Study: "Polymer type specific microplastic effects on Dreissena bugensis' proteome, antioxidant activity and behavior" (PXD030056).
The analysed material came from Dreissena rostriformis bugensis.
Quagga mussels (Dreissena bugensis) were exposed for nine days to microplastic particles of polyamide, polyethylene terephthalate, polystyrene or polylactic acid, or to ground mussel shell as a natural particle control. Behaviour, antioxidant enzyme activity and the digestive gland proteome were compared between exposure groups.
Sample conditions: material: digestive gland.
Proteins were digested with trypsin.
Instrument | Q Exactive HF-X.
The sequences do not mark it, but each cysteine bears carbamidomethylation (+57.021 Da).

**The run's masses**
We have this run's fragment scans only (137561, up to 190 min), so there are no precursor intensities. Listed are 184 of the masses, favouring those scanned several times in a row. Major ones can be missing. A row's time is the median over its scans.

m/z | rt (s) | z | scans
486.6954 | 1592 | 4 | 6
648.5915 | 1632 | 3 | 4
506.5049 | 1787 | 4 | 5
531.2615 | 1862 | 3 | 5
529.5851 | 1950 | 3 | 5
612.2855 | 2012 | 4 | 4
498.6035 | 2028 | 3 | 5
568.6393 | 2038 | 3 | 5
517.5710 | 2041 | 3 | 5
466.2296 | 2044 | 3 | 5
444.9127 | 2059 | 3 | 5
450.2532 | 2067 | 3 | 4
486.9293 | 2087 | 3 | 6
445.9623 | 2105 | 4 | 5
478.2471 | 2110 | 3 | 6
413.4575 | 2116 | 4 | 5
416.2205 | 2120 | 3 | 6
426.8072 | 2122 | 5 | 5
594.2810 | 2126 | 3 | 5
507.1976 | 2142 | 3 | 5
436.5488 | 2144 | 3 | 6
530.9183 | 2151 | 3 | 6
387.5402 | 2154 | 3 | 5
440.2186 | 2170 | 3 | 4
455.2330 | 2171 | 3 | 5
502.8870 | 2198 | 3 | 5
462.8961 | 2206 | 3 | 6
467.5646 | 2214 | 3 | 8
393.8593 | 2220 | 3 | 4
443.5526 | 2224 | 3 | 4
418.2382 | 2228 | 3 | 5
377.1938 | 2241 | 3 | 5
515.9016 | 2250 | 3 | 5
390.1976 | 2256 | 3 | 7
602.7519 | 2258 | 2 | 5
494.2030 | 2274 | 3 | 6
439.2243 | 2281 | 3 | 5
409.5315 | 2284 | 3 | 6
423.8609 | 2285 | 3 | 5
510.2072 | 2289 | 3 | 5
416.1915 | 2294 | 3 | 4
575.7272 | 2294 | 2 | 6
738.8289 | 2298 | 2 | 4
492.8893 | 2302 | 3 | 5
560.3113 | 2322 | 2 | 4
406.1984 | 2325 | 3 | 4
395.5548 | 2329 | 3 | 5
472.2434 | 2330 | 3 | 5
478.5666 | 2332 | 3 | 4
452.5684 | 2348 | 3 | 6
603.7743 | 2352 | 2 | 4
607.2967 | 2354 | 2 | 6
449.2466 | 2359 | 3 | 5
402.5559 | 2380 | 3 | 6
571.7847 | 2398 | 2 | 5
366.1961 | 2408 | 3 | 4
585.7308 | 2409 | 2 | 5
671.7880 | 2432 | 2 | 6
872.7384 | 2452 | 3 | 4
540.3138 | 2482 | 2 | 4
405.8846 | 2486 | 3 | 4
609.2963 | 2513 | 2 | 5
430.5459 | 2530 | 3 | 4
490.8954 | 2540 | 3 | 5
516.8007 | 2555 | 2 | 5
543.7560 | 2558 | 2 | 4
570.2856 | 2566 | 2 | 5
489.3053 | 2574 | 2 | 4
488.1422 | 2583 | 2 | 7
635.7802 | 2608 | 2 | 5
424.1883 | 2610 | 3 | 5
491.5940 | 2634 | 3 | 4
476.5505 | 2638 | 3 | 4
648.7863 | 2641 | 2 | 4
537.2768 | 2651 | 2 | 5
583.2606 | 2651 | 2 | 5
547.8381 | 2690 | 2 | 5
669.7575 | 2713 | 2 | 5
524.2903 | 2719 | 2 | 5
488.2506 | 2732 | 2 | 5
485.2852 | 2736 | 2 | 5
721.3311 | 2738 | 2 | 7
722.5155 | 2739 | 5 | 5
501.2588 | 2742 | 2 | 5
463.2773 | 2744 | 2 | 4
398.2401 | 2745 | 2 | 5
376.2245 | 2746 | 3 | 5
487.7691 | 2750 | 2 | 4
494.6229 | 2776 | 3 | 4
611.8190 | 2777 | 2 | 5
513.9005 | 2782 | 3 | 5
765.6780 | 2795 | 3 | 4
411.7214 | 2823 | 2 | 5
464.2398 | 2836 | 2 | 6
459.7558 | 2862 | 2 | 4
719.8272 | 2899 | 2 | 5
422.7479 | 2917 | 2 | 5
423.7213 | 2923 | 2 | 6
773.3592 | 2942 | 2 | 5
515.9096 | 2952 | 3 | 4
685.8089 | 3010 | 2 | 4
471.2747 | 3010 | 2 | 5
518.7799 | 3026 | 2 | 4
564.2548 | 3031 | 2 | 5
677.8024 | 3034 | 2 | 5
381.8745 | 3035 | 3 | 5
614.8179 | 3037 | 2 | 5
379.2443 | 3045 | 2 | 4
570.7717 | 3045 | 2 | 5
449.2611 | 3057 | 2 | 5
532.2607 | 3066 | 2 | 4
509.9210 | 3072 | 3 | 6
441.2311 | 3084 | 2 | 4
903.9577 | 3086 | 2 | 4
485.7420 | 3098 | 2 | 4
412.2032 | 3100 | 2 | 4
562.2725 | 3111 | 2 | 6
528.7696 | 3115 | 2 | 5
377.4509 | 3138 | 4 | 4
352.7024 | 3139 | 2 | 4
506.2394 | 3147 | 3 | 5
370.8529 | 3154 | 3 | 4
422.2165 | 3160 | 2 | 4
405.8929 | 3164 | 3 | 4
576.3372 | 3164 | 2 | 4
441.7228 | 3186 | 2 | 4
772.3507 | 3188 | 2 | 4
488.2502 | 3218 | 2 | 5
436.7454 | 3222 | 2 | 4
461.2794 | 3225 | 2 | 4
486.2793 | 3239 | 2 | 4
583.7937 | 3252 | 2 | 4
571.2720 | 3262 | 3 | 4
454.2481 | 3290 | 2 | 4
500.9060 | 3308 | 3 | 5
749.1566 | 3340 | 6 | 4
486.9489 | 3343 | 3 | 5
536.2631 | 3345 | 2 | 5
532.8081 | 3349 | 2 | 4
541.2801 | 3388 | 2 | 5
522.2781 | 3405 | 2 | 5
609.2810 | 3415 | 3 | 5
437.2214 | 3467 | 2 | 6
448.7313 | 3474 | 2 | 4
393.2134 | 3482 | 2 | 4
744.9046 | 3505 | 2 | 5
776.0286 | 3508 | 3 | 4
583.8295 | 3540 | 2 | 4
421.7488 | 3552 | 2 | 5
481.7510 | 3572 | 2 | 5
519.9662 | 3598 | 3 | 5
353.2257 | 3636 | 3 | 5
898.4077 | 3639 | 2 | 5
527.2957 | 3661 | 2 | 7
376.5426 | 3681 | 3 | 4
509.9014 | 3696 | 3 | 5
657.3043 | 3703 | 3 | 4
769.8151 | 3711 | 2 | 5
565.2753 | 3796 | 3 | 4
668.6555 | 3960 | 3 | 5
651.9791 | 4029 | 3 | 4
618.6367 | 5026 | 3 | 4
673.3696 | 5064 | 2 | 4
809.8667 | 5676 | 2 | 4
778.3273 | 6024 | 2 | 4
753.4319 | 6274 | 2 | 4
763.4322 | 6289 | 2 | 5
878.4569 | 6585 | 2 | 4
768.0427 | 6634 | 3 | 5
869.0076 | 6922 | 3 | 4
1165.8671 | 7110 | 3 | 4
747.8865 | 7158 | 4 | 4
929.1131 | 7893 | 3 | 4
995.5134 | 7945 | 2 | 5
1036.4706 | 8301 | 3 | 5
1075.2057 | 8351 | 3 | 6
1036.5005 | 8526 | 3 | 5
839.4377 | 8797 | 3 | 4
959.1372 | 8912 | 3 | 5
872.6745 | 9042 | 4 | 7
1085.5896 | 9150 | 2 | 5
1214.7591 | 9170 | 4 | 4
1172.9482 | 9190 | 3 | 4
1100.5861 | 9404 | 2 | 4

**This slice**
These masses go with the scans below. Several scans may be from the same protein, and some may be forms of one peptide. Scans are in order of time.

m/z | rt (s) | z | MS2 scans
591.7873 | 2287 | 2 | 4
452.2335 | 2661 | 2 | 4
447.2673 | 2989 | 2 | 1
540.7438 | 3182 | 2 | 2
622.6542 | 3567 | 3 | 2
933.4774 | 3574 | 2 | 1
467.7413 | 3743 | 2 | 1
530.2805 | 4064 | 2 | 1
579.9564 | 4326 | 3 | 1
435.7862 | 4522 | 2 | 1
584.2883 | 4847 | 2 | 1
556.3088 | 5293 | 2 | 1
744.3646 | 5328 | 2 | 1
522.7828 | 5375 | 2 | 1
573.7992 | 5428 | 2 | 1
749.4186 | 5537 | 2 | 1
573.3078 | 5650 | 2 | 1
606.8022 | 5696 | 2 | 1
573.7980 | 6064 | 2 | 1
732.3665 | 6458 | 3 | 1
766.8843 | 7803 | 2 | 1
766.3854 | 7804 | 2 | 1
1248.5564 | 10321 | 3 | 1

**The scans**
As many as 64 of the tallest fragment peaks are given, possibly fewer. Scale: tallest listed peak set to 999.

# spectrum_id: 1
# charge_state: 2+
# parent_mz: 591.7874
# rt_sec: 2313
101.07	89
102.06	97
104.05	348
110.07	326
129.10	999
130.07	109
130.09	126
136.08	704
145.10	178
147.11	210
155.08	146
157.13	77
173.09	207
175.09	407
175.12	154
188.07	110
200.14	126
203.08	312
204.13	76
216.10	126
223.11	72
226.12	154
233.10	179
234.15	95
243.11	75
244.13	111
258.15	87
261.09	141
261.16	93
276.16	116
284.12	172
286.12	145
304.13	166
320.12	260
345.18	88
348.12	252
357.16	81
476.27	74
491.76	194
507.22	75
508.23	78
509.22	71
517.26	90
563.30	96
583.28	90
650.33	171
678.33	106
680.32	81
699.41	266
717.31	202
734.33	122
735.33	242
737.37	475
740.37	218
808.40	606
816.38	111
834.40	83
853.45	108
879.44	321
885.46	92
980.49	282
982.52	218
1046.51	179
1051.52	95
Call: unknown

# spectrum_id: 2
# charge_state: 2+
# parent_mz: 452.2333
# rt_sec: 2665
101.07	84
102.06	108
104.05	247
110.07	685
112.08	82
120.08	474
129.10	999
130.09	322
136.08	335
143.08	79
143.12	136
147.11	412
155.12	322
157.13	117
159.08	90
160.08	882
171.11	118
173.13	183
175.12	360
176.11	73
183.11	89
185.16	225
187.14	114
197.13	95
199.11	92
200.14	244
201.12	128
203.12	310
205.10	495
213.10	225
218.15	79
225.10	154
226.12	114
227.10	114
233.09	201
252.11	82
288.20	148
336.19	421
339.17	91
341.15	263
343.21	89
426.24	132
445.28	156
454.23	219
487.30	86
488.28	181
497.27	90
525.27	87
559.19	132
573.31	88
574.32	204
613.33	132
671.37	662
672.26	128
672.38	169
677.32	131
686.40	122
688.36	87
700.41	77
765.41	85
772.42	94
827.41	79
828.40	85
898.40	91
Call: MTPENLAK
Est. probability: 0.99
Protein: DNA topoisomerase 2 (DPMN_188826, A0A9D4IBP9, Dreissena polymorpha)
Fragment assignments: 102.06 [imm(E)], 104.05 [imm(M)], 129.10 [y1-H2O], 130.09 [y1-NH3], 147.11 [y1], 200.14 [y2-H2O], 201.12 [y2-NH3], 205.10 [a2], 218.15 [y2], 233.09 [b2], 336.19 [y6^2], 341.15 [internal-PEN], 445.28 [y4], 454.23 [internal-PENL], 525.27 [internal-PENLA], 574.32 [y5], 671.37 [y6], 772.42 [y7]

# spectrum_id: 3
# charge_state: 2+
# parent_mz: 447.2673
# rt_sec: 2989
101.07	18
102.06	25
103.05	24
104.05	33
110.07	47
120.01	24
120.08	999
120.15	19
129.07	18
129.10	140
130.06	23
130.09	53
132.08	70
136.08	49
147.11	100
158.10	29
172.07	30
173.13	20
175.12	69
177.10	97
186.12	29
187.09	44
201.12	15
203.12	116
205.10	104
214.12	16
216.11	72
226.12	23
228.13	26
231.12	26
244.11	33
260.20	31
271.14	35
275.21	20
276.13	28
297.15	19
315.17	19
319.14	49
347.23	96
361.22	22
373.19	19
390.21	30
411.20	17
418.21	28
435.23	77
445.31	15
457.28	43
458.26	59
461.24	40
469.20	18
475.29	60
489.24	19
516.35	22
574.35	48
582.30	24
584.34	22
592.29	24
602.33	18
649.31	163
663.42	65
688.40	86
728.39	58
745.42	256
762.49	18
Call: MVFAGIKK
Est. probability: 0.99
Protein: Cytochrome c domain-containing protein (DPMN_149556, A0A9D4FHL8, Dreissena polymorpha)
Fragment assignments: 104.05 [imm(M)], 120.08 [imm(F)], 129.10 [y1-H2O], 130.09 [y1-NH3], 147.11 [y1], 203.12 [a2], 231.12 [b2], 275.21 [y2], 276.13 [internal-FAG], 445.31 [y4], 516.35 [y5], 663.42 [y6], 762.49 [y7]

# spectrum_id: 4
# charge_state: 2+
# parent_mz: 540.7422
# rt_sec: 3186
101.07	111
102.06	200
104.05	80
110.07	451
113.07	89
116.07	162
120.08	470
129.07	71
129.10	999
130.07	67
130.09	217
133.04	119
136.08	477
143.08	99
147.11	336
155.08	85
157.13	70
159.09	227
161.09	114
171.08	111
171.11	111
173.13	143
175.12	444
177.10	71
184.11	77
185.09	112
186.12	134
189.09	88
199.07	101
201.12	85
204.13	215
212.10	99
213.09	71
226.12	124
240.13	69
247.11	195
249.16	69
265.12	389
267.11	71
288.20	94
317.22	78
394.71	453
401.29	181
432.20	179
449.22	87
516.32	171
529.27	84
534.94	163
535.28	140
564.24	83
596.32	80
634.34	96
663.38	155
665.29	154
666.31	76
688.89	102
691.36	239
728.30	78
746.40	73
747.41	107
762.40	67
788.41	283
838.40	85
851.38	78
Call: QTWTDNMGK
Est. probability: 0.99
Protein: DNA topoisomerase 2 (DPMN_188826, A0A9D4IBP9, Dreissena polymorpha)
Fragment assignments: 101.07 [a1], 104.05 [imm(M)], 129.10 [y1-H2O], 130.09 [y1-NH3], 147.11 [y1], 159.09 [imm(W)], 186.12 [y2-H2O], 204.13 [y2], 212.10 [b2-H2O], 213.09 [b2-NH3], 449.22 [y4], 564.24 [y5], 665.29 [y6], 728.30 [b6-H2O], 851.38 [y7]

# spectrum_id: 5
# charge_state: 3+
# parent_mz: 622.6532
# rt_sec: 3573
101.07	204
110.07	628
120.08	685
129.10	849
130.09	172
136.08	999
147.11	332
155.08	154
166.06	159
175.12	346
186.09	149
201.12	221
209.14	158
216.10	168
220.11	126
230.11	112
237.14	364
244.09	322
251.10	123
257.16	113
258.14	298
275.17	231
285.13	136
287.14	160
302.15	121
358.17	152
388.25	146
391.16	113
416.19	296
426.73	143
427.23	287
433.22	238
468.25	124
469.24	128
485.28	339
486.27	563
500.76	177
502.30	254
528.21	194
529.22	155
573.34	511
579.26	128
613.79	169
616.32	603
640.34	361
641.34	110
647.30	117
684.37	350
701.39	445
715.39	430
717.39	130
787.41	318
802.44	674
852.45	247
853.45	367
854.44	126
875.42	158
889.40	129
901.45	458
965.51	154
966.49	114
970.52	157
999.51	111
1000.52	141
Call: KTGQAPGFNYTQANIQK
Est. probability: 0.99
Protein: Cytochrome c domain-containing protein (DPMN_149556, A0A9D4FHL8, Dreissena polymorpha)
Fragment assignments: 101.07 [imm(Q)], 120.08 [imm(F)], 129.10 [y1-H2O], 130.09 [y1-NH3], 136.08 [imm(Y)], 147.11 [y1], 155.08 [internal-PG], 186.09 [internal-GQ], 230.11 [internal-TQ], 257.16 [y2-H2O], 258.14 [y2-NH3], 275.17 [y2], 287.14 [internal-TGQ], 302.15 [internal-PGF], 358.17 [internal-TGQA], 388.25 [y3], 416.19 [internal-PGFN], 427.23 [internal-QANI], 469.24 [b5-NH3], 486.27 [b5], 502.30 [y4], 573.34 [y5], 579.26 [internal-PGFNY], 640.34 [b7], 684.37 [y6-NH3], 701.39 [y6], 787.41 [b8], 802.44 [y7], 901.45 [b9], 965.51 [y8]

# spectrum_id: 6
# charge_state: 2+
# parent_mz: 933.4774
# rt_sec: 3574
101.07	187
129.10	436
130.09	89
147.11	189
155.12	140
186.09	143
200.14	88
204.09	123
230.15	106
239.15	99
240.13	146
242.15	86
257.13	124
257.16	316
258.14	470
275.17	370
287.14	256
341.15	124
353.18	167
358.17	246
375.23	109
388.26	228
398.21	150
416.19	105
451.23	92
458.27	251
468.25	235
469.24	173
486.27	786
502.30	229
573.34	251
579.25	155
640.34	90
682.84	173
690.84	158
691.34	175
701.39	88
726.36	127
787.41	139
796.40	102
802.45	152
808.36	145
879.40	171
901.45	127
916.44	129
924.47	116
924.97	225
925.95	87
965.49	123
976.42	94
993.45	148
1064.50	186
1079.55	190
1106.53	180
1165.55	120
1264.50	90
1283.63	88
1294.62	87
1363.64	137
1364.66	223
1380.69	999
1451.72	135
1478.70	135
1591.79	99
Same neutral mass as scan 5, in a different charge state and at about the same time. The peaks in common include scan 5's y1, y2, y3, y4, y5, y6, y7 and y8.
Call: KTGQAPGFNYTQANIQK
Est. probability: 0.99
Protein: Cytochrome c domain-containing protein (DPMN_149556, A0A9D4FHL8, Dreissena polymorpha)
Fragment assignments: 101.07 [imm(Q)], 129.10 [y1-H2O], 130.09 [y1-NH3], 147.11 [y1], 186.09 [internal-GQ], 230.15 [b2], 242.15 [internal-IQ], 257.13 [internal-GQA], 257.16 [y2-H2O], 258.14 [y2-NH3], 275.17 [y2], 287.14 [internal-TGQ], 358.17 [internal-TGQA], 388.26 [y3], 398.21 [b4-NH3], 416.19 [internal-PGFN], 451.23 [b9^2], 458.27 [a5], 468.25 [b5-H2O], 469.24 [b5-NH3], 486.27 [b5], 502.30 [y4], 573.34 [y5], 579.25 [internal-PGFNY], 640.34 [b7], 682.84 [b13^2], 690.84 [y12^2], 691.34 [y12^2+i], 701.39 [y6], 726.36 [y13^2], 787.41 [b8], 796.40 [b15^2], 802.45 [y7], 901.45 [b9], 924.47 [p-H2O^2], 924.97 [p-NH3^2], 965.49 [y8], 1064.50 [b10], 1079.55 [y9], 1165.55 [b11], 1283.63 [y11], 1364.66 [b13], 1380.69 [y12], 1451.72 [y13], 1478.70 [b14], 1591.79 [b15]

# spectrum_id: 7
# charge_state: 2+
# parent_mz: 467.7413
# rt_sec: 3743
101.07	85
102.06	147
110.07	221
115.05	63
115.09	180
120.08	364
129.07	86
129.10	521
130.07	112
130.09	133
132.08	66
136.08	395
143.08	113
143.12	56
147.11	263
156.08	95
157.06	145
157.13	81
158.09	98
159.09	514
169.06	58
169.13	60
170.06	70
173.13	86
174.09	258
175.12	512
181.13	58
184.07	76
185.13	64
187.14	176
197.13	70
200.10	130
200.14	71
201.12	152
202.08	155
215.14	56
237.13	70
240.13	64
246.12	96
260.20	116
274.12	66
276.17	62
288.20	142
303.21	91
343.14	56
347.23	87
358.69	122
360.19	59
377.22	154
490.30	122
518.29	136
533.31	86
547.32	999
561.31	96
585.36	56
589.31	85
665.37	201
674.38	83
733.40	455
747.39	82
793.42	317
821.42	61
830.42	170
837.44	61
Call: NSWGLTTR
Est. probability: 0.99
Protein: Uncharacterized protein (DPMN_099568, A0A9D4LF64, Dreissena polymorpha)
Fragment assignments: 158.09 [y1-NH3], 159.09 [imm(W)], 174.09 [a2], 175.12 [y1], 184.07 [b2-H2O], 202.08 [b2], 276.17 [y2], 358.69 [y6-NH3^2], 360.19 [y3-NH3], 377.22 [y3], 490.30 [y4], 547.32 [y5], 733.40 [y6]

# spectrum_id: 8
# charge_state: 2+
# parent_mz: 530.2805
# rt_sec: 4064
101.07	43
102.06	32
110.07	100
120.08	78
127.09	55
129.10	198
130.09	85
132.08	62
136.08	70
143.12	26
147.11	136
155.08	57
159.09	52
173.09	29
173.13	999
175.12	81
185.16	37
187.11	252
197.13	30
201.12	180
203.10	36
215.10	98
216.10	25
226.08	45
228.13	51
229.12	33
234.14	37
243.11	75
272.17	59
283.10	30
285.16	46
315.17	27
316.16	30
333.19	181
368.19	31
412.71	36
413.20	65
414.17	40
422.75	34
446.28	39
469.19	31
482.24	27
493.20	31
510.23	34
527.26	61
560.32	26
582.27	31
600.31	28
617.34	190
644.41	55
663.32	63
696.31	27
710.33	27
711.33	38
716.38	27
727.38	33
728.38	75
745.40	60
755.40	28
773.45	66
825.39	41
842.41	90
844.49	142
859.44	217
Call: SLNQGNLWK
Est. probability: 0.99
Protein: MAM domain-containing protein (DPMN_011717, A0A9D4S260, Dreissena polymorpha)
Fragment assignments: 101.07 [imm(Q)], 129.10 [y1-H2O], 130.09 [y1-NH3], 147.11 [y1], 159.09 [imm(W)], 173.13 [a2], 201.12 [b2], 228.13 [internal-LN], 243.11 [internal-NQ], 285.16 [internal-GNL], 315.17 [b3], 316.16 [y2-NH3], 333.19 [y2], 414.17 [internal-NQGN], 446.28 [y3], 482.24 [b5-H2O], 560.32 [y4], 600.31 [y5-NH3], 617.34 [y5], 727.38 [b7], 728.38 [y6-NH3], 745.40 [y6], 842.41 [y7-NH3], 859.44 [y7]

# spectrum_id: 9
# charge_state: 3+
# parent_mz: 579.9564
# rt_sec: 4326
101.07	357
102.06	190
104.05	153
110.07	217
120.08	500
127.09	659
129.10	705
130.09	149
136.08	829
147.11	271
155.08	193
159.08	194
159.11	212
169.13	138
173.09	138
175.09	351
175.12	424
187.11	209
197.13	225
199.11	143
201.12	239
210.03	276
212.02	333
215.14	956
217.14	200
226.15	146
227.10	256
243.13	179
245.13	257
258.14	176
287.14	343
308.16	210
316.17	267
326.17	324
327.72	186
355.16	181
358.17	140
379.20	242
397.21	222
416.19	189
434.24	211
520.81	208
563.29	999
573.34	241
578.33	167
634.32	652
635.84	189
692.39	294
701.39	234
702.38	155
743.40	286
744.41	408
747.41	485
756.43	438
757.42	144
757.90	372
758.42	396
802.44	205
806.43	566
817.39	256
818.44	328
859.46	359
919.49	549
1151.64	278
Compared with scan 5, the neutral mass is about 128.09 Da lighter. The peaks in common include that scan's y1, y5, y6 and y7. Moved by the same mass: that scan's b5 to 358.17 (b4 here).
Call: TGQAPGFNYTQANIQK
Est. probability: 0.90
Protein: Cytochrome c domain-containing protein (DPMN_149556, A0A9D4FHL8, Dreissena polymorpha)
Fragment assignments: 101.07 [imm(Q)], 120.08 [imm(F)], 129.10 [y1-H2O], 130.09 [y1-NH3], 136.08 [imm(Y)], 147.11 [y1], 159.08 [b2], 258.14 [y2-NH3], 287.14 [b3], 358.17 [b4], 573.34 [y5], 701.39 [y6], 802.44 [y7]

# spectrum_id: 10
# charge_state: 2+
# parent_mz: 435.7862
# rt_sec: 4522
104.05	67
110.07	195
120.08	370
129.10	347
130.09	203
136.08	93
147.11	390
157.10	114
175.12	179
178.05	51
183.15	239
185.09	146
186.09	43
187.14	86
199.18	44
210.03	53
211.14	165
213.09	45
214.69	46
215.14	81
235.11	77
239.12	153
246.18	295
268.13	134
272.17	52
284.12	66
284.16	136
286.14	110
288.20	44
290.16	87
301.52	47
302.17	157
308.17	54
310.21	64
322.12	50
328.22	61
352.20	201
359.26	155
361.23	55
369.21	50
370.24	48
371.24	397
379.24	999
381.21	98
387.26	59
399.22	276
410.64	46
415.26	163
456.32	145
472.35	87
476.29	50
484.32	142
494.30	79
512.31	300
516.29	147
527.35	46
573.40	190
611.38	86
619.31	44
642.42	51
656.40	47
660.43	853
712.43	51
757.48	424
Call: LSTLPVLK
Est. probability: 0.98
Protein: RNA 3'-terminal phosphate cyclase-like protein (DPMN_030474, A0A9D4M0X0, Dreissena polymorpha)
Fragment assignments: 129.10 [y1-H2O], 130.09 [y1-NH3], 147.11 [y1], 284.16 [b3-H2O], 302.17 [b3], 310.21 [internal-LPV], 359.26 [y3], 370.24 [y7-H2O^2], 379.24 [y7^2], 387.26 [a4], 399.22 [internal-STLP], 415.26 [b4], 456.32 [y4], 484.32 [a5], 494.30 [b5-H2O], 512.31 [b5], 611.38 [b6], 757.48 [y7]

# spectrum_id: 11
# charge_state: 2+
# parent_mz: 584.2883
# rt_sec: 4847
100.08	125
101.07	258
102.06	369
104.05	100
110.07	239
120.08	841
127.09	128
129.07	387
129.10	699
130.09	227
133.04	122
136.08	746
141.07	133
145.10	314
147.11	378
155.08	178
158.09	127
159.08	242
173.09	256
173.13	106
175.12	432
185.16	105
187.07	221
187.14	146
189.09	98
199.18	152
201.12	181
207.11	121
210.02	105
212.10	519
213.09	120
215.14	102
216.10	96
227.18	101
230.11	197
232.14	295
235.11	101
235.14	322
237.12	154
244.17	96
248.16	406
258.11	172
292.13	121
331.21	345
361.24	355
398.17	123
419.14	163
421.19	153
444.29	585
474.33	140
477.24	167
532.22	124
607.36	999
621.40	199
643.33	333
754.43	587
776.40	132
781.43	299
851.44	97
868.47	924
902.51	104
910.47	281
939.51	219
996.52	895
Call: AGEECFLLTK
Est. probability: 0.99
Protein: DNA repair protein XRCC4 (DPMN_007934, A0A9D4RWV1, Dreissena polymorpha)
Fragment assignments: 101.07 [a2], 102.06 [imm(E)], 120.08 [imm(F)], 129.07 [b2], 129.10 [y1-H2O], 130.09 [y1-NH3], 133.04 [imm(C(cam))], 147.11 [y1], 230.11 [a3], 248.16 [y2], 258.11 [b3], 361.24 [y3], 421.19 [internal-CFL], 474.33 [y4], 621.40 [y5], 781.43 [y6], 910.47 [y7]

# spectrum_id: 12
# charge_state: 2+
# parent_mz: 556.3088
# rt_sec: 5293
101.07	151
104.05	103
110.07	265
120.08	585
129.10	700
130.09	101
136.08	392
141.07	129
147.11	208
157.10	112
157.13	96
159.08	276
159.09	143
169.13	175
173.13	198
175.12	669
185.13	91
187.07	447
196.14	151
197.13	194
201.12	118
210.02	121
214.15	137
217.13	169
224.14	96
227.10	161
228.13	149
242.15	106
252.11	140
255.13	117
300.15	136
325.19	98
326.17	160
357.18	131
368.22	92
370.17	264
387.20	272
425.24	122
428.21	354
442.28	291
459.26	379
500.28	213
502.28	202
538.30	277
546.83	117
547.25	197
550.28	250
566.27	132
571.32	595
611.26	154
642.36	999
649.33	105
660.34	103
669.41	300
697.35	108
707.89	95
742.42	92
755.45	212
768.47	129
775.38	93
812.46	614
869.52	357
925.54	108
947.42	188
Call: GELGLAALPDR
Est. probability: 0.99
Protein: Putative hydroxypyruvate isomerase (DPMN_030410, A0A9D4RGC7, Dreissena polymorpha)
Fragment assignments: 159.08 [a2], 175.12 [y1], 187.07 [b2], 242.15 [internal-GLA], 300.15 [b3], 326.17 [internal-LPD], 357.18 [b4], 370.17 [y3-NH3], 387.20 [y3], 500.28 [y4], 571.32 [y5], 642.36 [y6], 812.46 [y8]

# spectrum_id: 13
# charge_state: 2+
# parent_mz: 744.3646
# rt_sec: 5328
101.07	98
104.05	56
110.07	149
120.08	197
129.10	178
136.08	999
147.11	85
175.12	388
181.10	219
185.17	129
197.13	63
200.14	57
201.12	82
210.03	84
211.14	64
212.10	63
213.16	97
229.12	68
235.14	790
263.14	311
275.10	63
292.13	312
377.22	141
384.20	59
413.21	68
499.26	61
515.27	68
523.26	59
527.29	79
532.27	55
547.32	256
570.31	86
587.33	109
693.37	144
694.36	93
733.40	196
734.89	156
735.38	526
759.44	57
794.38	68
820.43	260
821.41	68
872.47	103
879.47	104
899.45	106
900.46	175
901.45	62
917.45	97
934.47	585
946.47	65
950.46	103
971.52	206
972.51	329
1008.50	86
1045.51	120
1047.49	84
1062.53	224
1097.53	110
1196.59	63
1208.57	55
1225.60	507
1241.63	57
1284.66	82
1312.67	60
Compared with scan 7, this peptide measures about 553.25 Da heavier. Shared peaks include that scan's y1, y3, y5 and y6.
Call: YVYQNSWGLTTR
Est. probability: 0.99
Protein: Uncharacterized protein (DPMN_099568, A0A9D4LF64, Dreissena polymorpha)
Fragment assignments: 101.07 [imm(Q)], 136.08 [imm(Y)], 175.12 [y1], 235.14 [a2], 263.14 [b2], 292.13 [internal-YQ], 377.22 [y3], 547.32 [y5], 733.40 [y6], 820.43 [y7], 917.45 [y8-NH3], 934.47 [y8], 1045.51 [y9-NH3], 1062.53 [y9], 1208.57 [y10-NH3], 1225.60 [y10]

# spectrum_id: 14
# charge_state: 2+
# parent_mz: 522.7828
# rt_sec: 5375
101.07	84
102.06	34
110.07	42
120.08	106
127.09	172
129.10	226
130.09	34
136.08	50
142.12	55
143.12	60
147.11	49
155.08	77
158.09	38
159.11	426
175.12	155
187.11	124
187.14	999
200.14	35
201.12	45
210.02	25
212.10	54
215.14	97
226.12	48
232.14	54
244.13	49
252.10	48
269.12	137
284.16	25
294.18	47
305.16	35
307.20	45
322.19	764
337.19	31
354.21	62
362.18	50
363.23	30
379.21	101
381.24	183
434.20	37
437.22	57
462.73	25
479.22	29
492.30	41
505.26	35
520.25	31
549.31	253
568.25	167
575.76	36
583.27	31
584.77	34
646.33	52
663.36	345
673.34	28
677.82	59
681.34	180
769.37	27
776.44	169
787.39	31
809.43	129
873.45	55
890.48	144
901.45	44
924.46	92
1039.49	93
Call: GPNLNGIFGR
Est. probability: 0.99
Protein: Cytochrome c domain-containing protein (DPMN_149556, A0A9D4FHL8, Dreissena polymorpha)
Fragment assignments: 120.08 [imm(F)], 127.09 [a2], 155.08 [b2], 158.09 [y1-NH3], 175.12 [y1], 232.14 [y2], 252.10 [b3-NH3], 269.12 [b3], 362.18 [y3-NH3], 379.21 [y3], 479.22 [b5-NH3], 492.30 [y4], 549.31 [y5], 646.33 [y6-NH3], 663.36 [y6], 776.44 [y7], 873.45 [y8-NH3], 890.48 [y8]

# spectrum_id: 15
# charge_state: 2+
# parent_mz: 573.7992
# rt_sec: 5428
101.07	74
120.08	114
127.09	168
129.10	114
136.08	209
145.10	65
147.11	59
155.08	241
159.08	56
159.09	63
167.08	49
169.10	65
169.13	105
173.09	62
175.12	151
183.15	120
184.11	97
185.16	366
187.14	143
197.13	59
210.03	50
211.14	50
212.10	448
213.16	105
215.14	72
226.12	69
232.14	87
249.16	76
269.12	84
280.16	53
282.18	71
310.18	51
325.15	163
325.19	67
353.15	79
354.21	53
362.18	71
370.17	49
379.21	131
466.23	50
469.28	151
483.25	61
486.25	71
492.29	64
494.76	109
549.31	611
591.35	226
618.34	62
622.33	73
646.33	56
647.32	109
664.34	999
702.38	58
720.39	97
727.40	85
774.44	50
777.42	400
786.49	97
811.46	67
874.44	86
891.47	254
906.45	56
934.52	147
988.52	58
Relative to scan 14, this peptide measures about 102.03 Da heavier. Shared peaks include scan 14's y1, y2, y3, y4 and y5.
Call: TGPNLN[Deamidated]GIFGR
Est. probability: 0.99
Protein: Cytochrome c domain-containing protein (DPMN_149556, A0A9D4FHL8, Dreissena polymorpha)
Fragment assignments: 120.08 [imm(F)], 127.09 [internal-GP-CO], 155.08 [internal-GP], 159.08 [b2], 175.12 [y1], 184.11 [internal-PN-CO], 212.10 [internal-PN], 232.14 [y2], 269.12 [internal-GPN], 325.19 [internal-PNL], 353.15 [b4-NH3], 362.18 [y3-NH3], 370.17 [b4], 379.21 [y3], 466.23 [b5-NH3], 483.25 [b5], 486.25 [y9-NH3^2], 492.29 [y4], 494.76 [y9^2], 549.31 [y5], 647.32 [y6-NH3], 664.34 [y6], 777.42 [y7], 874.44 [y8-NH3], 891.47 [y8], 988.52 [y9]

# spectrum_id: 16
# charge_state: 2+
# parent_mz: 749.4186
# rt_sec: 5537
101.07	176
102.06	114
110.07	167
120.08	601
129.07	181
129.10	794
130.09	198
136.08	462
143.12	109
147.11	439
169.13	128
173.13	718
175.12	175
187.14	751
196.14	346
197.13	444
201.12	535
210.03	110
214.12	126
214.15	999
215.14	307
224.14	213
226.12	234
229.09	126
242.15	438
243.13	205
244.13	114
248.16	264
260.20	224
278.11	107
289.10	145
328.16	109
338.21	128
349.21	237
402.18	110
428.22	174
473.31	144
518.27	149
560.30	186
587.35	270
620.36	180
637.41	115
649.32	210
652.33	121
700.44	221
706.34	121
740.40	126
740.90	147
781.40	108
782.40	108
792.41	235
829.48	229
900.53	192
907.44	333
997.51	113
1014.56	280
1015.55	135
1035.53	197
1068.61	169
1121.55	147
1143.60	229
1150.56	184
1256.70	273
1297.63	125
Call: QILENAEINNVIK
Est. probability: 0.99
Protein: DNA topoisomerase 2 (DPMN_188826, A0A9D4IBP9, Dreissena polymorpha)
Fragment assignments: 101.07 [a1], 102.06 [imm(E)], 129.10 [y1-H2O], 130.09 [y1-NH3], 147.11 [y1], 214.15 [a2], 224.14 [b2-H2O], 242.15 [b2], 260.20 [y2], 328.16 [internal-NNV], 338.21 [b3-NH3], 473.31 [y4], 587.35 [y5], 652.33 [b6-NH3], 700.44 [y6], 740.90 [p-NH3^2], 829.48 [y7], 900.53 [y8], 1014.56 [y9], 1121.55 [b10-H2O], 1143.60 [y10], 1256.70 [y11]

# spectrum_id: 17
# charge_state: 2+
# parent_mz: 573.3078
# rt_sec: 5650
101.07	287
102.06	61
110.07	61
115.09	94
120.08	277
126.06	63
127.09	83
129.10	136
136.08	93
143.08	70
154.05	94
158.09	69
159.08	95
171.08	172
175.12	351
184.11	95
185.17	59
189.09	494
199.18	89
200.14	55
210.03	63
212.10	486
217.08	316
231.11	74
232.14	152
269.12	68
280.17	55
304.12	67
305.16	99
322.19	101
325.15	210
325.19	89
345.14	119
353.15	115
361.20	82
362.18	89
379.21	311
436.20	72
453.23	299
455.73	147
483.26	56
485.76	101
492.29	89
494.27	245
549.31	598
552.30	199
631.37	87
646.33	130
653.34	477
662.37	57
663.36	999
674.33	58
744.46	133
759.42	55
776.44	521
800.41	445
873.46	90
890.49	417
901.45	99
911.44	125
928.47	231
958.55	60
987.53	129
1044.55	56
Relative to scan 15, the neutral mass is about 0.98 Da lighter. The peaks in common include that scan's b2, b5, y1, y2, y3, y4 and y5. Shifted by that mass, divided by the ion's charge: that scan's y6 to 663.36, y7 to 776.44, y8 to 890.49, y9 to 987.53, y9^2 to 494.27.
Call: TGPNLNGIFGR
Est. probability: 0.99
Protein: Cytochrome c domain-containing protein (DPMN_149556, A0A9D4FHL8, Dreissena polymorpha)
Fragment assignments: 120.08 [imm(F)], 158.09 [y1-NH3], 159.08 [b2], 175.12 [y1], 184.11 [internal-PN-CO], 212.10 [internal-PN], 232.14 [y2], 269.12 [internal-GPN], 325.19 [internal-PNL], 353.15 [b4-NH3], 361.20 [y3-H2O], 362.18 [y3-NH3], 379.21 [y3], 483.26 [b5], 485.76 [y9-NH3^2], 492.29 [y4], 494.27 [y9^2], 549.31 [y5], 646.33 [y6-NH3], 663.36 [y6], 759.42 [y7-NH3], 776.44 [y7], 873.46 [y8-NH3], 890.49 [y8], 987.53 [y9], 1044.55 [y10]

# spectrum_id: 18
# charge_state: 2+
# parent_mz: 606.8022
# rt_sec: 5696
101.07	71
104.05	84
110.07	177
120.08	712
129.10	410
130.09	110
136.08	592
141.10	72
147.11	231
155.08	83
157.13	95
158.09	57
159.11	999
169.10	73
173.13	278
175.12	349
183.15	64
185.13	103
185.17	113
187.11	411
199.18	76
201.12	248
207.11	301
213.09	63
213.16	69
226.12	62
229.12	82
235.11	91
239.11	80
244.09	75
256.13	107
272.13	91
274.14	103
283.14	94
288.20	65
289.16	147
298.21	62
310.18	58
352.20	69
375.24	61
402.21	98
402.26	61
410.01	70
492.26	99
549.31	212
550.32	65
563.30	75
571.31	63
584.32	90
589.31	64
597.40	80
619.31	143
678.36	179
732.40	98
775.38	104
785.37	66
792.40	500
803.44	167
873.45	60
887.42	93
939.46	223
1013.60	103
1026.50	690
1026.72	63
Call: SVSFNEFINR
Est. probability: 0.99
Protein: DNA topoisomerase 2 (DPMN_188826, A0A9D4IBP9, Dreissena polymorpha)
Fragment assignments: 120.08 [imm(F)], 158.09 [y1-NH3], 159.11 [a2], 169.10 [b2-H2O], 175.12 [y1], 187.11 [b2], 207.11 [internal-SF-CO], 235.11 [internal-SF], 244.09 [internal-NE], 256.13 [b3-H2O], 272.13 [y2-NH3], 274.14 [b3], 289.16 [y2], 549.31 [y4], 563.30 [y9^2], 678.36 [y5], 775.38 [y6-NH3], 792.40 [y6], 939.46 [y7], 1026.50 [y8]

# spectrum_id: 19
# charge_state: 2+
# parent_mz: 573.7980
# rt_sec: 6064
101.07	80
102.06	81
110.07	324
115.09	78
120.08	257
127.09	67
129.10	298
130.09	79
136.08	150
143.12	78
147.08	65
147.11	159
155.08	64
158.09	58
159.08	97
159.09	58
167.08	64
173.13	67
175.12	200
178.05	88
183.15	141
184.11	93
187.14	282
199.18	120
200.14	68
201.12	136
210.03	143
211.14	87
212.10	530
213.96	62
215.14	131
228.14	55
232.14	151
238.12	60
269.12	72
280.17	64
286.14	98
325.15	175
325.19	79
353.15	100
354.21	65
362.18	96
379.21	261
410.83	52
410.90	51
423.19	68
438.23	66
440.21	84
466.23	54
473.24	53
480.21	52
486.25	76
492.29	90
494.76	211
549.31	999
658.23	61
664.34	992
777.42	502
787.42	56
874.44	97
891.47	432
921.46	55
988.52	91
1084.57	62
Same precursor as scan 15, but 11 min later. Shared peaks include scan 15's y3, y4, y5, y6, y7, y8, y9 and y9^2.
Call: TGPNLN[Deamidated]GIFGR
Est. probability: 0.99
Protein: Cytochrome c domain-containing protein (DPMN_149556, A0A9D4FHL8, Dreissena polymorpha)
Fragment assignments: 120.08 [imm(F)], 127.09 [internal-GP-CO], 155.08 [internal-GP], 158.09 [y1-NH3], 159.08 [b2], 175.12 [y1], 184.11 [internal-PN-CO], 212.10 [internal-PN], 228.14 [a3], 232.14 [y2], 238.12 [b3-H2O], 269.12 [internal-GPN], 286.14 [internal-LN[Deamidated]G], 325.19 [internal-PNL], 353.15 [b4-NH3], 362.18 [y3-NH3], 379.21 [y3], 440.21 [internal-PNLN[Deamidated]], 466.23 [b5-NH3], 486.25 [y9-NH3^2], 492.29 [y4], 494.76 [y9^2], 549.31 [y5], 664.34 [y6], 777.42 [y7], 874.44 [y8-NH3], 891.47 [y8], 988.52 [y9]

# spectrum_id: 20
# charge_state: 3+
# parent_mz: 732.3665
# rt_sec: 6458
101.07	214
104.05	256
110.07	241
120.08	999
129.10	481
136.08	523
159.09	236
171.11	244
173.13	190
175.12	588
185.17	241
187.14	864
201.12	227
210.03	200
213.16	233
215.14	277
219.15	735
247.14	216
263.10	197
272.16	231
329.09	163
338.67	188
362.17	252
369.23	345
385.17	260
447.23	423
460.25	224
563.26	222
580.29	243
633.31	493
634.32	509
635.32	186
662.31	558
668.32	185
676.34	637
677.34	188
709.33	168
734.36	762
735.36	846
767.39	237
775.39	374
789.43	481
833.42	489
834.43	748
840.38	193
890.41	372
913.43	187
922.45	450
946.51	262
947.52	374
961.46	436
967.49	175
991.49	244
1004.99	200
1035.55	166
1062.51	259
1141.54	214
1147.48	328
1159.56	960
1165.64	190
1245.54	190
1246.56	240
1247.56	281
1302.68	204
Call: TLGVMCMVHGDNQGLVLPPR via the M+1 peak
Est. probability: 0.55
Protein: Uncharacterized protein (DPMN_099568, A0A9D4LF64, Dreissena polymorpha), if the peptide is right
Fragment assignments: 101.07 [imm(Q)], 104.05 [imm(M)], 110.07 [imm(H)], 175.12 [y1], 187.14 [a2], 215.14 [b2], 272.16 [b3], 369.23 [y3], 662.31 [b6], 913.43 [b17^2], 1165.64 [y11], 1302.68 [y12]

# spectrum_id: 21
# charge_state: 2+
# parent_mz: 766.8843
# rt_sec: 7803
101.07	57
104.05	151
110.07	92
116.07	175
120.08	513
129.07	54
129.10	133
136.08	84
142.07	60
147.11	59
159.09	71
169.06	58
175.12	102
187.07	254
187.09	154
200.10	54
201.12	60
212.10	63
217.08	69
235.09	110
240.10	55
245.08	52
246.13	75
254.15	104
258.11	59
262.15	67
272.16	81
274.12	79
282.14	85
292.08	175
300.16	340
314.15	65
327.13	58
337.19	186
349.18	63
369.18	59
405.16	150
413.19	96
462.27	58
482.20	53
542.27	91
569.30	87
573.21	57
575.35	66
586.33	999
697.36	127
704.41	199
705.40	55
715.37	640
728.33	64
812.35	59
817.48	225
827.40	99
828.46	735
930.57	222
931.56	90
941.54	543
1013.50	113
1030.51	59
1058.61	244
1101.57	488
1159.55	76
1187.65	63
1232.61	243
Call: EGIMCLIEPLNSR via the M+1 peak
Est. probability: 0.99
Protein: Putative hydroxypyruvate isomerase (DPMN_030410, A0A9D4RGC7, Dreissena polymorpha)
Fragment assignments: 104.05 [imm(M)], 169.06 [b2-H2O], 175.12 [y1], 187.07 [b2], 246.13 [internal-CL-CO], 262.15 [y2], 272.16 [a3], 274.12 [internal-CL], 282.14 [b3-H2O], 292.08 [internal-MC], 300.16 [b3], 349.18 [y6-H2O^2], 405.16 [internal-IMC], 413.19 [b4-H2O], 462.27 [y8-H2O^2], 569.30 [y5-NH3], 573.21 [b5-H2O], 586.33 [y5], 697.36 [y6-H2O], 715.37 [y6], 828.46 [y7], 941.54 [y8], 1101.57 [y9], 1232.61 [y10]

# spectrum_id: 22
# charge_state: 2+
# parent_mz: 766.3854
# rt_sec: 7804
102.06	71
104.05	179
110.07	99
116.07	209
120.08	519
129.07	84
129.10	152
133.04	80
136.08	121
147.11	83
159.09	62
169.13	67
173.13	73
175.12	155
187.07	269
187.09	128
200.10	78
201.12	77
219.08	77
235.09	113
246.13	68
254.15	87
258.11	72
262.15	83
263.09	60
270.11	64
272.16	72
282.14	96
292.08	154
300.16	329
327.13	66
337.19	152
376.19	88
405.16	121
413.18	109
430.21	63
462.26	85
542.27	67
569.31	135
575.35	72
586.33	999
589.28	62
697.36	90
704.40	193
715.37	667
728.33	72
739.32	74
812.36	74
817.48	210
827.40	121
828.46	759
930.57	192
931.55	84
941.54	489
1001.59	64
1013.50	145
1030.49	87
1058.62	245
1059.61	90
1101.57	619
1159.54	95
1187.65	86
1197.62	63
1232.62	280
Call: EGIMCLIEPLNSR
Est. probability: 0.99
Protein: Putative hydroxypyruvate isomerase (DPMN_030410, A0A9D4RGC7, Dreissena polymorpha)
Fragment assignments: 102.06 [a1], 104.05 [imm(M)], 133.04 [imm(C(cam))], 175.12 [y1], 187.07 [b2], 262.15 [y2], 272.16 [a3], 282.14 [b3-H2O], 292.08 [internal-MC], 300.16 [b3], 376.19 [y3], 405.16 [internal-IMC], 413.18 [b4-H2O], 586.33 [y5], 697.36 [y6-H2O], 715.37 [y6], 828.46 [y7], 941.54 [y8], 1101.57 [y9], 1232.62 [y10]

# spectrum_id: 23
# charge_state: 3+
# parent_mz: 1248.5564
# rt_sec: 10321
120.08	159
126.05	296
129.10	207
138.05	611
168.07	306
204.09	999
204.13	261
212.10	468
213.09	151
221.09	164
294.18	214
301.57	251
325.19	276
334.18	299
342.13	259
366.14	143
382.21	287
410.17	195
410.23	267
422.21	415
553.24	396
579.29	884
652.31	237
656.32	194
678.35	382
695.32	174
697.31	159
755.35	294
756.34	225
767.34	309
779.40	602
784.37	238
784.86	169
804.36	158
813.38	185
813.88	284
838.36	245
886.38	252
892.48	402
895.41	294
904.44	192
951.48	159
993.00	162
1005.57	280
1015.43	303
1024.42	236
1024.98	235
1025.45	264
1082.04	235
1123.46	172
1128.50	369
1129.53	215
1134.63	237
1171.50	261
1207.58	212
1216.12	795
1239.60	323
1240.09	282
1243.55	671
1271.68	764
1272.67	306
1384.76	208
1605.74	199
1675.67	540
Call: GFDNLHAMEIDPN[Deamidated]LGISELPDEYFEQDVMSMGK via the M+1 peak
Est. probability: 0.75
Other possibilities: GFDNLHAMEIDPNLGISELPDEYFEQDVMSMGK via the M+2 peak 0.10
Either deamidation, or the instrument picked a heavier isotope.
Protein: ArsA/GET3 Anion-transporting ATPase-like domain-containing protein (DPMN_137526, A0A9D4JES5, Dreissena polymorpha)
Fragment assignments (first sequence): 120.08 [imm(F)], 129.10 [y1-H2O], 204.13 [y2], 342.13 [internal-PDE], 422.21 [y4], 553.24 [y5], 652.31 [y6], 755.35 [b7], 767.34 [y7], 784.86 [b14^2], 804.36 [b15-H2O^2], 813.38 [b15^2], 838.36 [y14^2], 886.38 [b8], 895.41 [y8], 1015.43 [b9], 1128.50 [b10], 1171.50 [y10], 1243.55 [b11], 1675.67 [y14]

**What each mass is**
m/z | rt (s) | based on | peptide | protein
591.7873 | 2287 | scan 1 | not assigned | -
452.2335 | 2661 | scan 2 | MTPENLAK | DNA topoisomerase 2 (A0A9D4IBP9)
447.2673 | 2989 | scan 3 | MVFAGIKK | Cytochrome c domain-containing protein (A0A9D4FHL8)
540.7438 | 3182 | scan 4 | QTWTDNMGK | DNA topoisomerase 2 (A0A9D4IBP9)
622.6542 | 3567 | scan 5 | KTGQAPGFNYTQANIQK | Cytochrome c domain-containing protein (A0A9D4FHL8)
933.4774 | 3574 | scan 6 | KTGQAPGFNYTQANIQK | Cytochrome c domain-containing protein (A0A9D4FHL8)
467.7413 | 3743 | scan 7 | NSWGLTTR | Uncharacterized protein (A0A9D4LF64)
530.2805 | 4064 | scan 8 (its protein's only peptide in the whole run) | SLNQGNLWK | MAM domain-containing protein (A0A9D4S260) (rests on one peptide)
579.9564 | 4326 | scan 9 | TGQAPGFNYTQANIQK | Cytochrome c domain-containing protein (A0A9D4FHL8)
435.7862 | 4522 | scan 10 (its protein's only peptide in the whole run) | LSTLPVLK | RNA 3'-terminal phosphate cyclase-like protein (A0A9D4M0X0) (rests on one peptide)
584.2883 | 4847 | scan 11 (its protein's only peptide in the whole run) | AGEECFLLTK | DNA repair protein XRCC4 (A0A9D4RWV1) (rests on one peptide)
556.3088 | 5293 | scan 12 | GELGLAALPDR | Putative hydroxypyruvate isomerase (A0A9D4RGC7)
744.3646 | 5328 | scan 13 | YVYQNSWGLTTR | Uncharacterized protein (A0A9D4LF64)
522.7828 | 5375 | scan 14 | GPNLNGIFGR | Cytochrome c domain-containing protein (A0A9D4FHL8)
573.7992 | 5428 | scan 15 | TGPNLN[Deamidated]GIFGR | Cytochrome c domain-containing protein (A0A9D4FHL8)
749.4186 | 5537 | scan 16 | QILENAEINNVIK | DNA topoisomerase 2 (A0A9D4IBP9)
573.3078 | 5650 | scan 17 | TGPNLNGIFGR | Cytochrome c domain-containing protein (A0A9D4FHL8)
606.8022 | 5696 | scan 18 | SVSFNEFINR | DNA topoisomerase 2 (A0A9D4IBP9)
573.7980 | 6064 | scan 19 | TGPNLN[Deamidated]GIFGR | Cytochrome c domain-containing protein (A0A9D4FHL8)
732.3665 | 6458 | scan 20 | TLGVMCMVHGDNQGLVLPPR via the M+1 peak (uncertain) | Uncharacterized protein (A0A9D4LF64), if the peptide is right
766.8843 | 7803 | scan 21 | EGIMCLIEPLNSR via the M+1 peak | Putative hydroxypyruvate isomerase (A0A9D4RGC7)
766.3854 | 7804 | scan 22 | EGIMCLIEPLNSR | Putative hydroxypyruvate isomerase (A0A9D4RGC7)
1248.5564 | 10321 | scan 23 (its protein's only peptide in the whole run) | GFDNLHAMEIDPN[Deamidated]LGISELPDEYFEQDVMSMGK via the M+1 peak (uncertain) | ArsA/GET3 Anion-transporting ATPase-like domain-containing protein (A0A9D4JES5) (rests on one peptide)

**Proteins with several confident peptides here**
- Scans 2, 4, 16 and 18: 4 peptides of DNA topoisomerase 2 (DPMN_188826, A0A9D4IBP9, Dreissena polymorpha). These scans cover residues 229-237, 537-549, 729-738 and 1010-1017 of its 1661 residues.
- Scans 3, 5, 6, 9, 14, 15, 17 and 19: 5 peptides of Cytochrome c domain-containing protein (DPMN_149556, A0A9D4FHL8, Dreissena polymorpha). These scans cover residues 34-61 and 86-93 of its 111 residues.
- Scans 7 and 13: 2 peptides of Uncharacterized protein (DPMN_099568, A0A9D4LF64, Dreissena polymorpha). These scans cover residues 1353-1364 of its 1390 residues. Scan 20 may belong here too.
- Scans 12, 21 and 22: 2 peptides of Putative hydroxypyruvate isomerase (DPMN_030410, A0A9D4RGC7, Dreissena polymorpha). These scans cover residues 71-81 and 137-149 of its 264 residues.